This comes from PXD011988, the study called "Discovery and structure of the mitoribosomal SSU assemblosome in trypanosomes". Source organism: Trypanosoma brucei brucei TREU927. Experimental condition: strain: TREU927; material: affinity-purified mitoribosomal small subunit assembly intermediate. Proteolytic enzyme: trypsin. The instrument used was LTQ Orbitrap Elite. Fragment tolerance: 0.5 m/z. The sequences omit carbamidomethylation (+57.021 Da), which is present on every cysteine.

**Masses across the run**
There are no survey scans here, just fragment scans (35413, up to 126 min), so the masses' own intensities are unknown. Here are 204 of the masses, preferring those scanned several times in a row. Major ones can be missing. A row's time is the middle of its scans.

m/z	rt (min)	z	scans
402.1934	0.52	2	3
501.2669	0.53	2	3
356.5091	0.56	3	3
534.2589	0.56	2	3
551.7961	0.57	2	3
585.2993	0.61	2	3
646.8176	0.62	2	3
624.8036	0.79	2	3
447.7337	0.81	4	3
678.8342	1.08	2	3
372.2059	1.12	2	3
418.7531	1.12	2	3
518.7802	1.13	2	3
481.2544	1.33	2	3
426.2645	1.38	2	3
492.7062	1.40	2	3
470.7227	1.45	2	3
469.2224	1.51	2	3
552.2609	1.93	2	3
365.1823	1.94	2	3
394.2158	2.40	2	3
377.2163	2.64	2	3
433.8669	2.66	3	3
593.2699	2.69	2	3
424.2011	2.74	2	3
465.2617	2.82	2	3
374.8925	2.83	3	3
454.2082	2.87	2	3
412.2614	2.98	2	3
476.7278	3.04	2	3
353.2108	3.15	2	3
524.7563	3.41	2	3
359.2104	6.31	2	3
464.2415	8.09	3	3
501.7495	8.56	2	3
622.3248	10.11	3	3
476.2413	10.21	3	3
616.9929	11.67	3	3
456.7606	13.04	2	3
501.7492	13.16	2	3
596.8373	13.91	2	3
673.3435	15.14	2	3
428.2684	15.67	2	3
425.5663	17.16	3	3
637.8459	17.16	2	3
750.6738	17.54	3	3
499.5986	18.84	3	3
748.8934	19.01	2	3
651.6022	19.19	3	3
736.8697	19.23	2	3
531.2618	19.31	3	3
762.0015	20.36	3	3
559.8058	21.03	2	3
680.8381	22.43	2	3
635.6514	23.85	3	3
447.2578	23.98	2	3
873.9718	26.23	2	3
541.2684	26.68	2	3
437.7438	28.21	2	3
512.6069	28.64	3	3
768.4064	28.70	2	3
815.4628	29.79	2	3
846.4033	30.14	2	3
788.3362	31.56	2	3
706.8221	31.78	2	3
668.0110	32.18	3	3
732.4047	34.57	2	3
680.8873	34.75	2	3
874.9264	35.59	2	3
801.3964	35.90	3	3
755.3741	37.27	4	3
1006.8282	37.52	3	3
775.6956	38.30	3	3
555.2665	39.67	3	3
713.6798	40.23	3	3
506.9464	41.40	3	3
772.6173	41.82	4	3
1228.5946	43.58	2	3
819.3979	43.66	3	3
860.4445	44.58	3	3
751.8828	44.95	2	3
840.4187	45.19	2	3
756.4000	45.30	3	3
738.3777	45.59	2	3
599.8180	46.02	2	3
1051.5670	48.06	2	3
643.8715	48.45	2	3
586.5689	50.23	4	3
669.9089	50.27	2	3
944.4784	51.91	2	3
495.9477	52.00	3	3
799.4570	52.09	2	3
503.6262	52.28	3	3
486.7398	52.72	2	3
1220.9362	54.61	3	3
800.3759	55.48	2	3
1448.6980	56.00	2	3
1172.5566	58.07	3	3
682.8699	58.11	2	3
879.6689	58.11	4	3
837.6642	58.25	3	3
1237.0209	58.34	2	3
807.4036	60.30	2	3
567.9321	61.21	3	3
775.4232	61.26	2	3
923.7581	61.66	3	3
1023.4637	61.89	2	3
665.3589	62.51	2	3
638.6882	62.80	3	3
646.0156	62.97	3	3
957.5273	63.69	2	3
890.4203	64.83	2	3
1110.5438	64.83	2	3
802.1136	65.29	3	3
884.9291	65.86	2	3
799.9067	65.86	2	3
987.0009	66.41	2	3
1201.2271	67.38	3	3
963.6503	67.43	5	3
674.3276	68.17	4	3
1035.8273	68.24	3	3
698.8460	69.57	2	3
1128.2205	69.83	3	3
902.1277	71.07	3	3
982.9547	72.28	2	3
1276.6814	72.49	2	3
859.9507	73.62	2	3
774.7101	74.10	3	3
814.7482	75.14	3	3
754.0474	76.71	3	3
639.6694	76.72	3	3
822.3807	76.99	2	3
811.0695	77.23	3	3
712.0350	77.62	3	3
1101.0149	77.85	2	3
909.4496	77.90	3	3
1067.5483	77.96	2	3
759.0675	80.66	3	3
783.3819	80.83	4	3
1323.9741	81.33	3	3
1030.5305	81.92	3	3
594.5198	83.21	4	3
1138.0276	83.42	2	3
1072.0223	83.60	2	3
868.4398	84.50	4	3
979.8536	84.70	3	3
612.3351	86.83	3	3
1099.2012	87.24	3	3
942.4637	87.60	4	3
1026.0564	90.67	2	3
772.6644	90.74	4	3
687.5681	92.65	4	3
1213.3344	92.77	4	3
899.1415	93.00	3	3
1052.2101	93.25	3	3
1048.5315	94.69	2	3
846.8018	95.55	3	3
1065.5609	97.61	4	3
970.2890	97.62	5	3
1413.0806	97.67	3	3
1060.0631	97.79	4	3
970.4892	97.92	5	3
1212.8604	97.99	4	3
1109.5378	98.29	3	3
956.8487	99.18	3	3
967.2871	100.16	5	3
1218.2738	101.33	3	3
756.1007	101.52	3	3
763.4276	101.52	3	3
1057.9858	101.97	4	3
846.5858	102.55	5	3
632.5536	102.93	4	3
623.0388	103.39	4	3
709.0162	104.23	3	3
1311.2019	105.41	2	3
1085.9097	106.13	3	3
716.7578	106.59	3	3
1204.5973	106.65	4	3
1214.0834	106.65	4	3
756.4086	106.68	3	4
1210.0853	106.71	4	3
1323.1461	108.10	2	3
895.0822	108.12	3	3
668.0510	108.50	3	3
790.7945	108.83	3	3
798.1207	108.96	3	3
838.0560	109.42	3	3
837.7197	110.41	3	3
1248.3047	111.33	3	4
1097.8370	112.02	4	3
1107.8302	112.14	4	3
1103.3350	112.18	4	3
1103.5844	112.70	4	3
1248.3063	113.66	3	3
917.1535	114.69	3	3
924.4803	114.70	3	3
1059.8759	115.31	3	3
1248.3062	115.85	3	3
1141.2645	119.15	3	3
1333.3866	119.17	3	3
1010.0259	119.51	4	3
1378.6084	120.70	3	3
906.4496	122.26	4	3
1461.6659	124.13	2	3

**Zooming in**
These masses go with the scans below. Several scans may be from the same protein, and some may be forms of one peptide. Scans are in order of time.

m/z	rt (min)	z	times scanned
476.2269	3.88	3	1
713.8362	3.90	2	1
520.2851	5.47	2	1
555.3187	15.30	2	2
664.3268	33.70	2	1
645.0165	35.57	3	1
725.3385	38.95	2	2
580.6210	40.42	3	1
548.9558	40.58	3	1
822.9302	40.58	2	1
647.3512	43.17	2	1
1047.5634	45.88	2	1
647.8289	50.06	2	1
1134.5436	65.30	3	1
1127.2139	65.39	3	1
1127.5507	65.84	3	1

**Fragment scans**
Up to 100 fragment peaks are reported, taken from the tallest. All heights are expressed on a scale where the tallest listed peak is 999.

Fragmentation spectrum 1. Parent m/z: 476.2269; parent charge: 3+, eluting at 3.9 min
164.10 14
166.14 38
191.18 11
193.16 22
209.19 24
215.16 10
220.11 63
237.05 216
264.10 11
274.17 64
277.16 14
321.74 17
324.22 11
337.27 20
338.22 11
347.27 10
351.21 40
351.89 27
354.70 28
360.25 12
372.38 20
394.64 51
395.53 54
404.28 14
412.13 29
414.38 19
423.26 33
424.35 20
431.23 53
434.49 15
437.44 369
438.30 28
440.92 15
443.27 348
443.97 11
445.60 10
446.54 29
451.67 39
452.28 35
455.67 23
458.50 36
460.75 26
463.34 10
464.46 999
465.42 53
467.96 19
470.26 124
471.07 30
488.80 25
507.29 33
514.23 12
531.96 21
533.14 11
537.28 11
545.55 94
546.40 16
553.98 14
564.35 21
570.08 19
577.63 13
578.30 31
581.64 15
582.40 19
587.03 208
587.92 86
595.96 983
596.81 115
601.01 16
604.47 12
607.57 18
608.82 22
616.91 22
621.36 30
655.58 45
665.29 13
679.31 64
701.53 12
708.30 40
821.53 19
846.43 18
Matches:
1) VHTLMHSNCTAR, very strong
Source protein: Uncharacterized protein (Tb11.55.0016, Q386Z1)
Fragment ions: 507.29: y4, 621.36: y5, 708.30: y6, 354.70: y6 2+, 488.80: y8 2+, 545.55: y9 2+, 595.96: y10 2+, 443.27: y11 3+, 237.05: b2, 460.75: b8 2+, 587.03: y10-H2O 2+, 437.44: y11-H2O 3+, 564.35: b5-H2O, 209.19: a2, 470.26: precursor-H2O 3+

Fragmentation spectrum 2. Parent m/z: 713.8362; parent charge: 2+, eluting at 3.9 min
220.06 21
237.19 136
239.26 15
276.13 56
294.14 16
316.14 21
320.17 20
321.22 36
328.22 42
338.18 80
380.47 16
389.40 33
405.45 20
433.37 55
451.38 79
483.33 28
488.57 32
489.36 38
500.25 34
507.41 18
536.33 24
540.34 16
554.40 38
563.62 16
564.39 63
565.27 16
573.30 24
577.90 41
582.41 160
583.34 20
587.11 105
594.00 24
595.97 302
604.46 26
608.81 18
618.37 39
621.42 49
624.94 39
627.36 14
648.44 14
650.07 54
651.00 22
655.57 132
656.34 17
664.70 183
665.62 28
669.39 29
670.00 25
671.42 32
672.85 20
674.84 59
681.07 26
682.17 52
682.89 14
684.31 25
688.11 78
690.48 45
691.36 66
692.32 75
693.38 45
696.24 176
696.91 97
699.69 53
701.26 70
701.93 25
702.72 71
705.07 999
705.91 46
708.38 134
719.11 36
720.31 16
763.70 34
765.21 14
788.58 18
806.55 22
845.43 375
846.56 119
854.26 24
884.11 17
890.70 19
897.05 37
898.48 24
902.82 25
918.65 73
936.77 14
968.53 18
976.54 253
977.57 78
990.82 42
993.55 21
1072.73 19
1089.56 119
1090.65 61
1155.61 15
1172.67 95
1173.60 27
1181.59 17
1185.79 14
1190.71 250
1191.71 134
Same neutral mass as scan 1, at another charge and at about the same time. Recurring here: that scan's b2, y5, y6 and y10 2+.
Matches:
1) VHTLMHSNCTAR, very strong
Source protein: Uncharacterized protein (Tb11.55.0016, Q386Z1)
Fragment ions: 621.42: y5, 708.38: y6, 845.43: y7, 976.54: y8, 1089.56: y9, 1190.71: y10, 595.97: y10 2+, 664.70: y11 2+, 237.19: b2, 338.18: b3, 451.38: b4, 582.41: b5, 806.55: b7, 1181.59: b10, 1172.67: y10-H2O, 587.11: y10-H2O 2+, 655.57: y11-H2O 2+, 433.37: b4-H2O, 564.39: b5-H2O, 554.40: a5, 705.07: precursor-H2O 2+, 565.27: b5-H2O isotope, 583.34: b5 isotope, 846.56: y7 isotope, 977.57: y8 isotope, 1090.65: y9 isotope, 1191.71: y10 isotope

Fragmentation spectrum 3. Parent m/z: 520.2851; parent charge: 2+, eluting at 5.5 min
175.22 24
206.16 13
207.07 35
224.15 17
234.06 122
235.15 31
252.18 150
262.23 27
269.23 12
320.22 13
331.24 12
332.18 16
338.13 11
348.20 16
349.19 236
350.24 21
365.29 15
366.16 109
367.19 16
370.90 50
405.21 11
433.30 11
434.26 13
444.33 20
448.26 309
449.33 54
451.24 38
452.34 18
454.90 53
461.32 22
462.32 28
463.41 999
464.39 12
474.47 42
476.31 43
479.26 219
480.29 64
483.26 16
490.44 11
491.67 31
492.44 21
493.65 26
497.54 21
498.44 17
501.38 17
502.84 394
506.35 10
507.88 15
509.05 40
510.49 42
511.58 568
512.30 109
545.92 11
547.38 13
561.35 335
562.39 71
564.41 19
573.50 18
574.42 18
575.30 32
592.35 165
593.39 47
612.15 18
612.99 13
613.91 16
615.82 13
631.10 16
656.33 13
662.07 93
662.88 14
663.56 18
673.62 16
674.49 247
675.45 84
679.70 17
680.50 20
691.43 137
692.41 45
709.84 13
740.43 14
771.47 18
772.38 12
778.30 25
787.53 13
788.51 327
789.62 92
Matches:
1) GGHNLLVSSR, very strong
Source protein: Uncharacterized protein (Tb11.55.0016, Q386Z1)
Fragment ions: 175.22: y1, 262.23: y2, 448.26: y4, 561.35: y5, 674.49: y6, 788.51: y7, 463.41: y8 2+, 252.18: b3, 366.16: b4, 479.26: b5, 592.35: b6, 691.43: b7, 778.30: b8, 234.06: b3-H2O, 461.32: b5-H2O, 462.32: b5-NH3, 575.30: b6-NH3, 451.24: a5, 349.19: y3 or b4-NH3, 511.58: precursor-H2O 2+, 367.19: b4 isotope, 449.33: y4 isotope, 480.29: b5 isotope, 562.39: y5 isotope, 593.39: b6 isotope, 675.45: y6 isotope, 692.41: b7 isotope, 789.62: y7 isotope

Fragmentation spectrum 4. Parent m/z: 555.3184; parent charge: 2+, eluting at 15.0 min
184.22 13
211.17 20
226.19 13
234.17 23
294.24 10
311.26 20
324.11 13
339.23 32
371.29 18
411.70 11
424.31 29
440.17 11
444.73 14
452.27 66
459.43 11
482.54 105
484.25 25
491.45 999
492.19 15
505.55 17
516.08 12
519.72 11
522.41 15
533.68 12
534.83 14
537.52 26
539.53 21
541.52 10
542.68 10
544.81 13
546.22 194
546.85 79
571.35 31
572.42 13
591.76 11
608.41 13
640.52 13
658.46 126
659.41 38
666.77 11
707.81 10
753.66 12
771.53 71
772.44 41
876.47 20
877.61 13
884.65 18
Matches:
1) GAPLLSSLHSK, very strong
Source protein: Uncharacterized protein (Tb11.55.0016, Q386Z1)
Fragment ions: 234.17: y2, 484.25: y4, 571.35: y5, 658.46: y6, 771.53: y7, 491.45: y9 2+, 339.23: b4, 452.27: b5, 539.53: b6, 424.31: a5, 482.54: b10 2+ or y9-H2O 2+, 546.22: precursor-H2O 2+, 572.42: y5 isotope, 659.41: y6 isotope, 772.44: y7 isotope

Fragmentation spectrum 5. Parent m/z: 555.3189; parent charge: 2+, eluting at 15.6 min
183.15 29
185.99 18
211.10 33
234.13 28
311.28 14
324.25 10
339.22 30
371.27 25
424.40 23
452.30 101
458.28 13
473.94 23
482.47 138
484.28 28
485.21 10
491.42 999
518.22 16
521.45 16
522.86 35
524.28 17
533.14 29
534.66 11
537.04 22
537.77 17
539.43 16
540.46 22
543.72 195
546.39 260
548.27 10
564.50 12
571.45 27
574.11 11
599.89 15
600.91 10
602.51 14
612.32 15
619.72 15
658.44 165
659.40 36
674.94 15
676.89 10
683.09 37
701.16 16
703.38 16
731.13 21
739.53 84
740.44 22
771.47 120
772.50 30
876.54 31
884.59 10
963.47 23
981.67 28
The same precursor as scan 4. Shared peaks include scan 4's b4, b5, y2, y4, y5, y6, y7 and y9 2+.
Matches:
1) GAPLLSSLHSK, very strong
Source protein: Uncharacterized protein (Tb11.55.0016, Q386Z1)
Fragment ions: 234.13: y2, 371.27: y3, 484.28: y4, 571.45: y5, 658.44: y6, 771.47: y7, 981.67: y9, 491.42: y9 2+, 339.22: b4, 452.30: b5, 739.53: b8, 876.54: b9, 963.47: b10, 424.40: a5, 482.47: b10 2+ or y9-H2O 2+, 546.39: precursor-H2O 2+, 485.21: y4 isotope, 659.40: y6 isotope, 740.44: b8 isotope, 772.50: y7 isotope

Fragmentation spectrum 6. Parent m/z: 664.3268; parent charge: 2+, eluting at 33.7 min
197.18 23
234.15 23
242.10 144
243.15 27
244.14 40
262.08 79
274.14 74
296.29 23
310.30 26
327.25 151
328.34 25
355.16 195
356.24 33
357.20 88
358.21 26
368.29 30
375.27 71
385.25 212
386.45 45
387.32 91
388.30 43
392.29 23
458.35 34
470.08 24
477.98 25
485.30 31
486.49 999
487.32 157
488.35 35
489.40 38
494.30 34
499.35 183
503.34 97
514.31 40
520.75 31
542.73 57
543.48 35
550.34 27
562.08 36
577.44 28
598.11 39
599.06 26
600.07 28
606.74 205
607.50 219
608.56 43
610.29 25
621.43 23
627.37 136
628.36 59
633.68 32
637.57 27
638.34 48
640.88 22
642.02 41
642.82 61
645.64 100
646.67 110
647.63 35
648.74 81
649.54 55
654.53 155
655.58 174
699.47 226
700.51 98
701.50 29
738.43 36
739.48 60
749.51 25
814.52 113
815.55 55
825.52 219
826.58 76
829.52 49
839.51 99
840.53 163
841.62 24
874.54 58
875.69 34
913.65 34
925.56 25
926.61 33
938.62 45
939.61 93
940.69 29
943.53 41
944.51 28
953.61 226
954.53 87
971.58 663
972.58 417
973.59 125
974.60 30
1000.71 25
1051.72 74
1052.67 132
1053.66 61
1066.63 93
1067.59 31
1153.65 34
Matches:
1) CTLQYYNPIR, very strong
Source protein: Uncharacterized protein (Tb11.55.0016, Q386Z1)
Fragment ions: 385.25: y3, 499.35: y4, 825.52: y6, 953.61: y7, 1066.63: y8, 262.08: b2, 375.27: b3, 503.34: b4, 829.52: b6, 943.53: b7, 1153.65: b9, 368.29: y3-NH3, 244.14: b2-H2O, 357.20: b3-H2O, 485.30: b4-H2O, 486.49: b4-NH3, 234.15: a2, 655.58: precursor-H2O 2+, 358.21: b3-H2O isotope, 386.45: y3 isotope, 487.32: b4-NH3 isotope, 826.58: y6 isotope, 944.51: b7 isotope, 954.53: y7 isotope, 1067.59: y8 isotope

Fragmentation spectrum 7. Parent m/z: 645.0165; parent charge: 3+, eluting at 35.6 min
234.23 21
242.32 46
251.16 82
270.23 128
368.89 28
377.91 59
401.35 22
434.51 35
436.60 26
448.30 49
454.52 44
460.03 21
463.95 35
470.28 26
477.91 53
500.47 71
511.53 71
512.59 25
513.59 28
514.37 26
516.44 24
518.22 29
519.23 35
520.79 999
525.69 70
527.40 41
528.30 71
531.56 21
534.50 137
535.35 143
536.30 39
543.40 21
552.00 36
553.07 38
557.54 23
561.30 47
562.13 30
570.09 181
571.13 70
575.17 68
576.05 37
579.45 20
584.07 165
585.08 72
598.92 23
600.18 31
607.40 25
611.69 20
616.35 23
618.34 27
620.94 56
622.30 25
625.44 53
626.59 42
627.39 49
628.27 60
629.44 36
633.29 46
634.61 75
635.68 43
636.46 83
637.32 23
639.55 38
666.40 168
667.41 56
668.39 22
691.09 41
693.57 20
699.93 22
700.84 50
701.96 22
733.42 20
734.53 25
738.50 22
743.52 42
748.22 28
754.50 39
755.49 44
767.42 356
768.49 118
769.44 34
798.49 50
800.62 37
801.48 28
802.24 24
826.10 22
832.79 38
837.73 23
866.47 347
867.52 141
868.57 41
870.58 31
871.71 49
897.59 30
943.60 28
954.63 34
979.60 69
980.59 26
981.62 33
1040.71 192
Matches:
1) RLPSGKDSLIVTMSCLR, very strong
Source protein: Uncharacterized protein (Tb11.55.0016, Q386Z1)
Fragment ions: 448.30: y3, 535.35: y4, 666.40: y5, 767.42: y6, 866.47: y7, 979.60: y8, 270.23: b2, 754.50: b7, 954.63: b9, 534.50: b10 2+, 584.07: b11 2+, 242.32: a2, 536.30: y4 isotope, 667.41: y5 isotope, 768.49: y6 isotope, 867.52: y7 isotope, 980.59: y8 isotope

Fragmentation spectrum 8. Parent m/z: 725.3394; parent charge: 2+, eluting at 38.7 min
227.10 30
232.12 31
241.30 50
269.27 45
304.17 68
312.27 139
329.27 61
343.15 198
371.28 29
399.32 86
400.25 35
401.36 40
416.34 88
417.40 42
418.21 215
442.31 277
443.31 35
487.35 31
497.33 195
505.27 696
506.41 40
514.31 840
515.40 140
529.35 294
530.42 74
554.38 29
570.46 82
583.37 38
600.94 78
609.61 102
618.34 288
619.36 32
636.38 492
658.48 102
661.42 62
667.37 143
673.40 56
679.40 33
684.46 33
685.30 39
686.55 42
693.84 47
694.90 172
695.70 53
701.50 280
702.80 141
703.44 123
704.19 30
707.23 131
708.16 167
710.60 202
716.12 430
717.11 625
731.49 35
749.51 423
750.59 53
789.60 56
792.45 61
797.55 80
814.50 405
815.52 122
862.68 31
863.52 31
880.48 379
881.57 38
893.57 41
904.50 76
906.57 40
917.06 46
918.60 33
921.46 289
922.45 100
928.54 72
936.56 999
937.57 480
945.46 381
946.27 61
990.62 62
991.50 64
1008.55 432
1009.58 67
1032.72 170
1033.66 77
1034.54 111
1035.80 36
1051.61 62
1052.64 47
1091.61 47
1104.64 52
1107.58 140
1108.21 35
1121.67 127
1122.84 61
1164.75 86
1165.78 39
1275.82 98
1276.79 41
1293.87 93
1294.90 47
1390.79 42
Matches:
1) DVQVQMLMSNER, strong
Source protein: Uncharacterized protein (Tb11.55.0016, Q386Z1)
Fragment ions: 304.17: y2, 418.21: y3, 505.27: y4, 636.38: y5, 749.51: y6, 880.48: y7, 1008.55: y8, 1107.58: y9, 554.38: y9 2+, 343.15: b3, 442.31: b4, 570.46: b5, 701.50: b6, 814.50: b7, 945.46: b8, 1032.72: b9, 1275.82: b11, 487.35: y4-H2O, 731.49: y6-H2O, 863.52: y7-NH3, 990.62: y8-H2O, 991.50: y8-NH3, 609.61: y10-H2O 2+, 684.46: b6-NH3, 797.55: b7-NH3, 928.54: b8-NH3, 673.40: a6, 618.34: y5-H2O or y10 2+, 716.12: precursor-H2O 2+, 443.31: b4 isotope, 506.41: y4 isotope, 750.59: y6 isotope, 815.52: b7 isotope, 881.57: y7 isotope, 946.27: b8 isotope, 1009.58: y8 isotope, 1033.66: b9 isotope, 1276.79: b11 isotope

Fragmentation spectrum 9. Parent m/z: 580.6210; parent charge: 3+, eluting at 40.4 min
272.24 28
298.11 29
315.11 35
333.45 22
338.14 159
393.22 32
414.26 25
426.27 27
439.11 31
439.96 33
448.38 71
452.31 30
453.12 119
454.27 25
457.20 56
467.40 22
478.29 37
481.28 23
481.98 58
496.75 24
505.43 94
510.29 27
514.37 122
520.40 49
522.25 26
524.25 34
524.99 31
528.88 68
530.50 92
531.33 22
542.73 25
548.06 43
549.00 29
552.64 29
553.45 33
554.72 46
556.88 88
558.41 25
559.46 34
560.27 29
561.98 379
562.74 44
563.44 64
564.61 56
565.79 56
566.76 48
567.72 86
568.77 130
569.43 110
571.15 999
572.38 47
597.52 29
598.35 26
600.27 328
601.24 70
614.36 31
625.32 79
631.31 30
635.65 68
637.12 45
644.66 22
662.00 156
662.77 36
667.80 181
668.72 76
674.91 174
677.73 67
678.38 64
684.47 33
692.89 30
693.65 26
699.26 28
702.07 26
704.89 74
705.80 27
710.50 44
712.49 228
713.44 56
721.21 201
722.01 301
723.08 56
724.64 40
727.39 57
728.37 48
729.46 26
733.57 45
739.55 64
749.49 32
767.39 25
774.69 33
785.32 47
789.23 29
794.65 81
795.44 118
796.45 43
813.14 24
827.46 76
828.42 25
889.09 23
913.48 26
Matches:
1) GVAHTFATQNLFDYR, very strong
Source protein: Uncharacterized protein (Tb11.55.0016, Q386Z1)
Fragment ions: 338.14: y2, 453.12: y3, 600.27: y4, 827.46: y6, 785.32: b8, 913.48: b9, 514.37: b10 2+, 571.15: b11 2+, 561.98: y14 3+ or b11-H2O 2+, 454.27: y3 isotope, 601.24: y4 isotope, 828.42: y6 isotope

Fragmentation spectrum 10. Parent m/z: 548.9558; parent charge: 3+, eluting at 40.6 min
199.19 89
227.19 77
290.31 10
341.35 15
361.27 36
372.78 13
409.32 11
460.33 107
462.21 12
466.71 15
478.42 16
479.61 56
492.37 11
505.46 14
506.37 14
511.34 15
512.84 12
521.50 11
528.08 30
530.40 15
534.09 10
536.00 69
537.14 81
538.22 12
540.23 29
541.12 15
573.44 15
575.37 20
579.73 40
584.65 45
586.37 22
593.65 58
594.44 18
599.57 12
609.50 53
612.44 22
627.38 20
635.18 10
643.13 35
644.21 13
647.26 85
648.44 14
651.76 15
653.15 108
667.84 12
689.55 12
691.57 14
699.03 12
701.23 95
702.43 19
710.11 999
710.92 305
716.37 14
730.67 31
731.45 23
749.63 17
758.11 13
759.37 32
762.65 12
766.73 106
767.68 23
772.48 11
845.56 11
Matches:
1) ILNSFLHCSLVADR, very strong
Source protein: Uncharacterized protein (Tb11.55.0016, Q386Z1)
Fragment ions: 361.27: y3, 460.33: y4, 479.61: y8 2+, 536.00: y9 2+, 609.50: y10 2+, 653.15: y11 2+, 710.11: y12 2+, 766.73: y13 2+, 227.19: b2, 575.37: b5, 537.14: b9 2+, 593.65: b10 2+, 643.13: b11 2+, 199.19: a2, 701.23: y12-H2O 2+ or y12-NH3 2+

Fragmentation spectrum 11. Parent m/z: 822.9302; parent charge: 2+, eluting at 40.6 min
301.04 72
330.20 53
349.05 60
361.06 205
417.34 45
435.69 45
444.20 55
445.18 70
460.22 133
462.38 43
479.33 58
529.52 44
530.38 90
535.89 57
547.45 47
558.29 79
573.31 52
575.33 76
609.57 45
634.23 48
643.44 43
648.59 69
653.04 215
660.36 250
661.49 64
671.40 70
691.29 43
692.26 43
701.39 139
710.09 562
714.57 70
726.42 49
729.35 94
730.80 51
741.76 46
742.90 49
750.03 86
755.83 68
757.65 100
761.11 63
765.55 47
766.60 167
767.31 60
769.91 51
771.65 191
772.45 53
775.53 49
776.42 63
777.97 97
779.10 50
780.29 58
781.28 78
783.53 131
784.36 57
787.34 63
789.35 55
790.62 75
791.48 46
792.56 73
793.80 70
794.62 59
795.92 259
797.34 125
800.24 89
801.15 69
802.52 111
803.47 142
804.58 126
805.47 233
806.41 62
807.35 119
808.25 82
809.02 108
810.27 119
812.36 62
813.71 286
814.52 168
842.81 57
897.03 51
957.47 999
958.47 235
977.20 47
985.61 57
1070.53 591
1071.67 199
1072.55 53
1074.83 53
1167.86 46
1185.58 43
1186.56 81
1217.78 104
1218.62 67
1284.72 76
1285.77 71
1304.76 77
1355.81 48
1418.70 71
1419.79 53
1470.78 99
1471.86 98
The same neutral mass as scan 10, in a different charge state and at about the same time. Recurring here: scan 10's b5, y3, y4, y11 2+, y12 2+ and y13 2+.
Matches:
1) ILNSFLHCSLVADR, very strong
Source protein: Uncharacterized protein (Tb11.55.0016, Q386Z1)
Fragment ions: 361.06: y3, 460.22: y4, 573.31: y5, 660.36: y6, 957.47: y8, 1070.53: y9, 1217.78: y10, 1304.76: y11, 653.04: y11 2+, 1418.70: y12, 710.09: y12 2+, 766.60: y13 2+, 575.33: b5, 985.61: b8, 1072.55: b9, 1185.58: b10, 1284.72: b11, 1355.81: b12, 1470.78: b13, 558.29: b5-NH3, 671.40: b6-NH3, 807.35: b7-H2O, 661.49: y6 isotope, 958.47: y8 isotope, 1071.67: y9 isotope, 1218.62: y10 isotope, 1285.77: b11 isotope, 1419.79: y12 isotope, 1471.86: b13 isotope

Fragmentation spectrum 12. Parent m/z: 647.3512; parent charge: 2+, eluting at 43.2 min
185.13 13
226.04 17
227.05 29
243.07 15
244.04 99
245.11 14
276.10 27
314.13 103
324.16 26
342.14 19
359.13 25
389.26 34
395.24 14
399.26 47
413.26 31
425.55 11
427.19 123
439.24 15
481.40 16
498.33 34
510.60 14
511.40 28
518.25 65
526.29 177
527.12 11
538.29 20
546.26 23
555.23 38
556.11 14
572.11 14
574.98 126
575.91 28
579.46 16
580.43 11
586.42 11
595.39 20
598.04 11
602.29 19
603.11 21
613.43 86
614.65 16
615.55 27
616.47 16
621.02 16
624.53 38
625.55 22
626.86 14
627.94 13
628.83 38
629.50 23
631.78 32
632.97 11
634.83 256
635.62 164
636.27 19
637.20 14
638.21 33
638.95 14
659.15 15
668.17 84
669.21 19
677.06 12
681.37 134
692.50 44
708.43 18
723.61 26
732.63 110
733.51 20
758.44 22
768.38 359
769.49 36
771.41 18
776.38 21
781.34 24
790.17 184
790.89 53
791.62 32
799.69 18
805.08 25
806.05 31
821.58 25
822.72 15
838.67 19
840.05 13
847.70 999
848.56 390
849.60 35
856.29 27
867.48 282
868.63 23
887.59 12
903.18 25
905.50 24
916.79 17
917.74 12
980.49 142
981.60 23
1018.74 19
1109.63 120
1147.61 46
Matches:
1) ALEIVSYELEK, very strong
Source protein: Uncharacterized protein (Tb11.55.0016, Q386Z1)
Fragment ions: 276.10: y2, 389.26: y3, 518.25: y4, 681.37: y5, 768.38: y6, 867.48: y7, 980.49: y8, 1109.63: y9, 314.13: b3, 427.19: b4, 526.29: b5, 613.43: b6, 776.38: b7, 905.50: b8, 1147.61: b10, 595.39: b6-H2O, 758.44: b7-H2O, 399.26: a4, 498.33: a5, 527.12: b5 isotope, 769.49: y6 isotope, 868.63: y7 isotope, 981.60: y8 isotope

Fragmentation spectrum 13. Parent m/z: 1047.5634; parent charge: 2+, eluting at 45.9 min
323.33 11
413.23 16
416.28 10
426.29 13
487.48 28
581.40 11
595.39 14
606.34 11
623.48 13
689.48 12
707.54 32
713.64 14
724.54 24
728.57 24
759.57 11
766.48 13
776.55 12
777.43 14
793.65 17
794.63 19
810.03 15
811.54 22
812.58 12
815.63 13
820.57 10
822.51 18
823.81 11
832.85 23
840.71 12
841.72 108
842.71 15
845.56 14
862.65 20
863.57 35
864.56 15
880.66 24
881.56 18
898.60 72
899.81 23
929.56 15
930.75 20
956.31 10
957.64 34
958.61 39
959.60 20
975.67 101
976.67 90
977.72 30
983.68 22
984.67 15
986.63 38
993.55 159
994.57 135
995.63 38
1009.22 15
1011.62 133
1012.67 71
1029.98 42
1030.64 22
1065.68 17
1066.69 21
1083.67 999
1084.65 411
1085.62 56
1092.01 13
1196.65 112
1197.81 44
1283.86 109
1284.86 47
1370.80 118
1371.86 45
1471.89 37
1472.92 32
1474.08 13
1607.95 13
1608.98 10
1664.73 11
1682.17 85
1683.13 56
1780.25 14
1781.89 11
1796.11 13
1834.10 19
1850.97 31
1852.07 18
Matches:
1) NALNPLTSSLPGNSGAIATAPK, very strong
Source protein: Uncharacterized protein (Tb11.55.0016, Q386Z1)
Fragment ions: 487.48: y5, 728.57: y8, 929.56: y10, 986.63: y11, 1083.67: y12, 1196.65: y13, 1283.86: y14, 1370.80: y15, 1471.89: y16, 1682.17: y18, 841.72: y18 2+, 724.54: b7, 811.54: b8, 1011.62: b10, 1607.95: b17, 1850.97: b20, 1066.69: y12-NH3, 707.54: b7-NH3, 880.66: b9-H2O, 993.55: b10-H2O, 983.68: a10, 812.58: b8 isotope, 1012.67: b10 isotope, 1084.65: y12 isotope, 1197.81: y13 isotope, 1284.86: y14 isotope, 1371.86: y15 isotope, 1472.92: y16 isotope, 1608.98: b17 isotope, 1683.13: y18 isotope, 1852.07: b20 isotope

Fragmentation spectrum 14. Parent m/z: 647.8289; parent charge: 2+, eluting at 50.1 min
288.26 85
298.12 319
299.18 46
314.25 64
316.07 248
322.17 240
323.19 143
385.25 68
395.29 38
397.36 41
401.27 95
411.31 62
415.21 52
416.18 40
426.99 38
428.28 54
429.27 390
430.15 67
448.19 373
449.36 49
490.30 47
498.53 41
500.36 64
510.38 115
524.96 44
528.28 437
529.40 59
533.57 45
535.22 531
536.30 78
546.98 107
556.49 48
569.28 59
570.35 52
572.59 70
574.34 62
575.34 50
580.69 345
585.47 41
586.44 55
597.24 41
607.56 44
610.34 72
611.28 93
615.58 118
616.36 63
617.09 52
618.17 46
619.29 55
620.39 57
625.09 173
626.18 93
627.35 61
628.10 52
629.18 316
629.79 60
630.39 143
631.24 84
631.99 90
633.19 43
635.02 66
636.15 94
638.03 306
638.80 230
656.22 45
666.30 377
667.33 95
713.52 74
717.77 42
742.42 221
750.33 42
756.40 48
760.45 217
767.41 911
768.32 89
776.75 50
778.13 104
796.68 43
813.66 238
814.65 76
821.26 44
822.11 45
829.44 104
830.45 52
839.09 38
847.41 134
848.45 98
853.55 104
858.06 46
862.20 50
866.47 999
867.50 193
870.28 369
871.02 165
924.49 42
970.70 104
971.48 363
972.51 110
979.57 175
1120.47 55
Against scan 7, the neutral mass is about 638.38 Da lighter. Recurring here: scan 7's y3, y4, y5, y6, y7 and y8. Moved by the same mass: scan 7's b9 to 316.07 (b3 here).
Matches:
1) DSLIVTMSCLR, very strong
Source protein: Uncharacterized protein (Tb11.55.0016, Q386Z1)
Fragment ions: 288.26: y2, 448.19: y3, 535.22: y4, 666.30: y5, 767.41: y6, 866.47: y7, 979.57: y8, 546.98: y9 2+, 316.07: b3, 429.27: b4, 528.28: b5, 629.18: b6, 760.45: b7, 847.41: b8, 1120.47: b10, 750.33: y6-NH3, 298.12: b3-H2O, 411.31: b4-H2O, 510.38: b5-H2O, 611.28: b6-H2O, 742.42: b7-H2O, 829.44: b8-H2O, 401.27: a4, 449.36: y3 isotope, 529.40: b5 isotope, 536.30: y4 isotope, 667.33: y5 isotope, 768.32: y6 isotope, 830.45: b8-H2O isotope, 867.50: y7 isotope

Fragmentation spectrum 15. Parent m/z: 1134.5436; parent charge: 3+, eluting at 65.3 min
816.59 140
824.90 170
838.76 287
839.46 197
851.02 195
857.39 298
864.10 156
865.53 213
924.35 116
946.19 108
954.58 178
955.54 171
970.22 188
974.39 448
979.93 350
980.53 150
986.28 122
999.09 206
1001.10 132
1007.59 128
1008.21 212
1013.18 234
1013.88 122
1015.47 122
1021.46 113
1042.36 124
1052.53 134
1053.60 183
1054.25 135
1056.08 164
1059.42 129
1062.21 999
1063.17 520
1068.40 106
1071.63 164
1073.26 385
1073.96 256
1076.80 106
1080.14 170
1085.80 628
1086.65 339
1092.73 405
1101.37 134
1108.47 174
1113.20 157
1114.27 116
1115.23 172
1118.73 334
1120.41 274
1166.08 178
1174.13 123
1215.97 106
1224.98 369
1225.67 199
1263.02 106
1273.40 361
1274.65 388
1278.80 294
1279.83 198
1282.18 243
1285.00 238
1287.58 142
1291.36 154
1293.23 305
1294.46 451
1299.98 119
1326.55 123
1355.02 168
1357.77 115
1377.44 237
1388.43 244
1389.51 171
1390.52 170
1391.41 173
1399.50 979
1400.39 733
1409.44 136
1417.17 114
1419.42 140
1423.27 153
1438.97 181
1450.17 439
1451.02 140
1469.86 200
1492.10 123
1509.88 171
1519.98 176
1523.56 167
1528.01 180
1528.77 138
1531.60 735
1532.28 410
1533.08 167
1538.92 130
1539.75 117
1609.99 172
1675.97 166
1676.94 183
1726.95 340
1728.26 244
Matches:
1) ALGVYTPDHPQVPYHPLQTWMLGETTVEAE with a sodium ion in place of a proton (+21.982 Da); the site is not settled, strong
Source protein: Uncharacterized protein (Tb11.55.0016, Q386Z1)
Fragment ions: 857.39: y8, 1287.58: y11, 1726.95: y15, 1224.98: y21 2+, 1293.23: y22 2+, 1399.50: y24 2+, 1450.17: y25 2+, 1531.60: y26 2+, 1073.26: y28 3+, 954.58: b9, 1278.80: b12, 1538.92: b14, 1675.97: b15, 838.76: b15 2+, 1007.59: b18 2+, 1273.40: b22 2+, 1085.80: b29 3+, 839.46: y8-H2O, 1279.83: b12 isotope, 1539.75: b14 isotope, 1676.94: b15 isotope

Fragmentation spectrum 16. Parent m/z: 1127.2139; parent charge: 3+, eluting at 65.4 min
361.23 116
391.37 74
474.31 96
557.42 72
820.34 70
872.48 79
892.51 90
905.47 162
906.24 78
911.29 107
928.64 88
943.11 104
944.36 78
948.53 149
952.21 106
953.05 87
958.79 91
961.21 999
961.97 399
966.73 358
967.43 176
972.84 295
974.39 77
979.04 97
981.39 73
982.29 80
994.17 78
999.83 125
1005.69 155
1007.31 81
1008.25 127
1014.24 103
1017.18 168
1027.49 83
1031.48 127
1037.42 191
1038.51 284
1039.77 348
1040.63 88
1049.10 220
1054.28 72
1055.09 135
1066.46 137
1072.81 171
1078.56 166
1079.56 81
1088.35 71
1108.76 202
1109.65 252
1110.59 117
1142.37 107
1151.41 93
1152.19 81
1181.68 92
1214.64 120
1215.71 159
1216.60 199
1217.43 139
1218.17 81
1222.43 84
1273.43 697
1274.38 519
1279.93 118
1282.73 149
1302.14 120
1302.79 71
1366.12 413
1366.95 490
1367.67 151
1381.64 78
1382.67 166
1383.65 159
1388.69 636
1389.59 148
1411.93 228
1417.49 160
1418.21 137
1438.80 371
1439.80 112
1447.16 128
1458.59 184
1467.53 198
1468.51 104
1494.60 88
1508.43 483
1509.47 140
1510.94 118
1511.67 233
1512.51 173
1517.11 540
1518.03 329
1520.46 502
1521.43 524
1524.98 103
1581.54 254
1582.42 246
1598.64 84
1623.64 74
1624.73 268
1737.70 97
Compared with scan 15, this peptide measures about 21.99 Da lighter. Shared peaks include scan 15's b22 2+. Moved by the same mass, divided by the ion's charge: scan 15's y25 2+ to 1438.80, y26 2+ to 1520.46.
Matches:
1) ALGVYTPDHPQVPYHPLQTWMLGETTVEAE, strong
Source protein: Uncharacterized protein (Tb11.55.0016, Q386Z1)
Fragment ions: 948.53: y9, 1494.60: y13, 1438.80: y25 2+, 1520.46: y26 2+, 1598.64: y28 2+, 1151.41: b20 2+, 1216.60: b21 2+, 1273.43: b22 2+, 1302.14: b23 2+, 1366.12: b24 2+, 911.29: b24 3+, 1467.53: b26 2+, 1517.11: b27 2+, 1581.54: b28 2+, 994.17: y17-H2O 2+

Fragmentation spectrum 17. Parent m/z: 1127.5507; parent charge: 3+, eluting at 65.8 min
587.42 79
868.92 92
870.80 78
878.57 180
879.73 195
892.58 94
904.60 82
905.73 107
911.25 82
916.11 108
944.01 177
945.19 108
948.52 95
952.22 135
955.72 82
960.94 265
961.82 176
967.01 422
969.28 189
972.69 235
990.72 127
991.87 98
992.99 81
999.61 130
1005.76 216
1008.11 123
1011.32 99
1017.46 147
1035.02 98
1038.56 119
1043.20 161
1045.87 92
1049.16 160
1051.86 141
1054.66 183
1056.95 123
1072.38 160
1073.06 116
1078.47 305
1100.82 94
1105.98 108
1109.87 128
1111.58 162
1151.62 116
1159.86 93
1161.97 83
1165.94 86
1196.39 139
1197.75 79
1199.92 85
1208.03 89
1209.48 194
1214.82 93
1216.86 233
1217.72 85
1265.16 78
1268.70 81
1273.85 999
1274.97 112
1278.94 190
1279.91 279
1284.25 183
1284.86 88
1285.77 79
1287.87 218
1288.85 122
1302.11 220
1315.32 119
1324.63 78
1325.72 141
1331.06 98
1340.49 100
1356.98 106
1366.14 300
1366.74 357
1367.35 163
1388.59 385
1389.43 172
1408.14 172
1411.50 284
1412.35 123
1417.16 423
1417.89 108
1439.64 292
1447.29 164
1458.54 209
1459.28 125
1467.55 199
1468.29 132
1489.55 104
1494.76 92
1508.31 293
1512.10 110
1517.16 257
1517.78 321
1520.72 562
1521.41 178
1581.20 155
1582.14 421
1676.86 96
Against scan 16, the neutral mass is about 1.01 Da heavier. Recurring here: scan 16's b20 2+, b22 2+, y9, y13 and y26 2+.
Matches:
1) ALGVYTPDHPQ[Deamidated]VPYHPLQTWMLGETTVEAE, weak
Source protein: Uncharacterized protein (Tb11.55.0016, Q386Z1), if the peptide is right
Fragment ions: 948.52: y9, 1366.74: y12, 1494.76: y13, 1165.94: y20 2+, 1340.49: y23 2+, 1388.59: y24 2+, 1520.72: y26 2+, 1676.86: b15, 944.01: b17 2+, 1008.11: b18 2+, 1151.62: b20 2+, 1273.85: b22 2+, 1417.16: b25 2+, 1582.14: b28 2+, 587.42: b6-H2O, 1051.86: y18 2+ or b10

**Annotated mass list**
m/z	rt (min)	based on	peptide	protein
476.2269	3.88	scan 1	VHTLMHSNCTAR	Uncharacterized protein (Q386Z1)
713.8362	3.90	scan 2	VHTLMHSNCTAR	Uncharacterized protein (Q386Z1)
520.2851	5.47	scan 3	GGHNLLVSSR	Uncharacterized protein (Q386Z1)
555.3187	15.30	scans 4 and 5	GAPLLSSLHSK	Uncharacterized protein (Q386Z1)
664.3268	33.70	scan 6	CTLQYYNPIR	Uncharacterized protein (Q386Z1)
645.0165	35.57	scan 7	RLPSGKDSLIVTMSCLR	Uncharacterized protein (Q386Z1)
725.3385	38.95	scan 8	DVQVQMLMSNER	Uncharacterized protein (Q386Z1)
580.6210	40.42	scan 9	GVAHTFATQNLFDYR	Uncharacterized protein (Q386Z1)
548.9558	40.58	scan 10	ILNSFLHCSLVADR	Uncharacterized protein (Q386Z1)
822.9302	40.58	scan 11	ILNSFLHCSLVADR	Uncharacterized protein (Q386Z1)
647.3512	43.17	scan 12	ALEIVSYELEK	Uncharacterized protein (Q386Z1)
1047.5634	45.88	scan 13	NALNPLTSSLPGNSGAIATAPK	Uncharacterized protein (Q386Z1)
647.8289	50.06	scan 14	DSLIVTMSCLR	Uncharacterized protein (Q386Z1)
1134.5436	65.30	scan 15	ALGVYTPDHPQVPYHPLQTWMLGETTVEAE with a sodium ion in place of a proton (+21.982 Da) (unlocalised)	Uncharacterized protein (Q386Z1)
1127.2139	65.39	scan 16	ALGVYTPDHPQVPYHPLQTWMLGETTVEAE	Uncharacterized protein (Q386Z1)
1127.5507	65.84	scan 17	ALGVYTPDHPQ[Deamidated]VPYHPLQTWMLGETTVEAE (uncertain)	Uncharacterized protein (Q386Z1), if the peptide is right

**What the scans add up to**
- Scans 1, 2, 3, 4, 5, 6, 7, 8, 9, 10, 11, 12, 13, 14, 15 and 16: 12 peptides of Uncharacterized protein (Tb11.55.0016, Q386Z1). These scans cover residues 481-509, 527-560, 602-618, 639-649, 692-703, 711-720, 726-736, 756-765 and 802-831 of its 831 residues. Scan 17 may belong here too.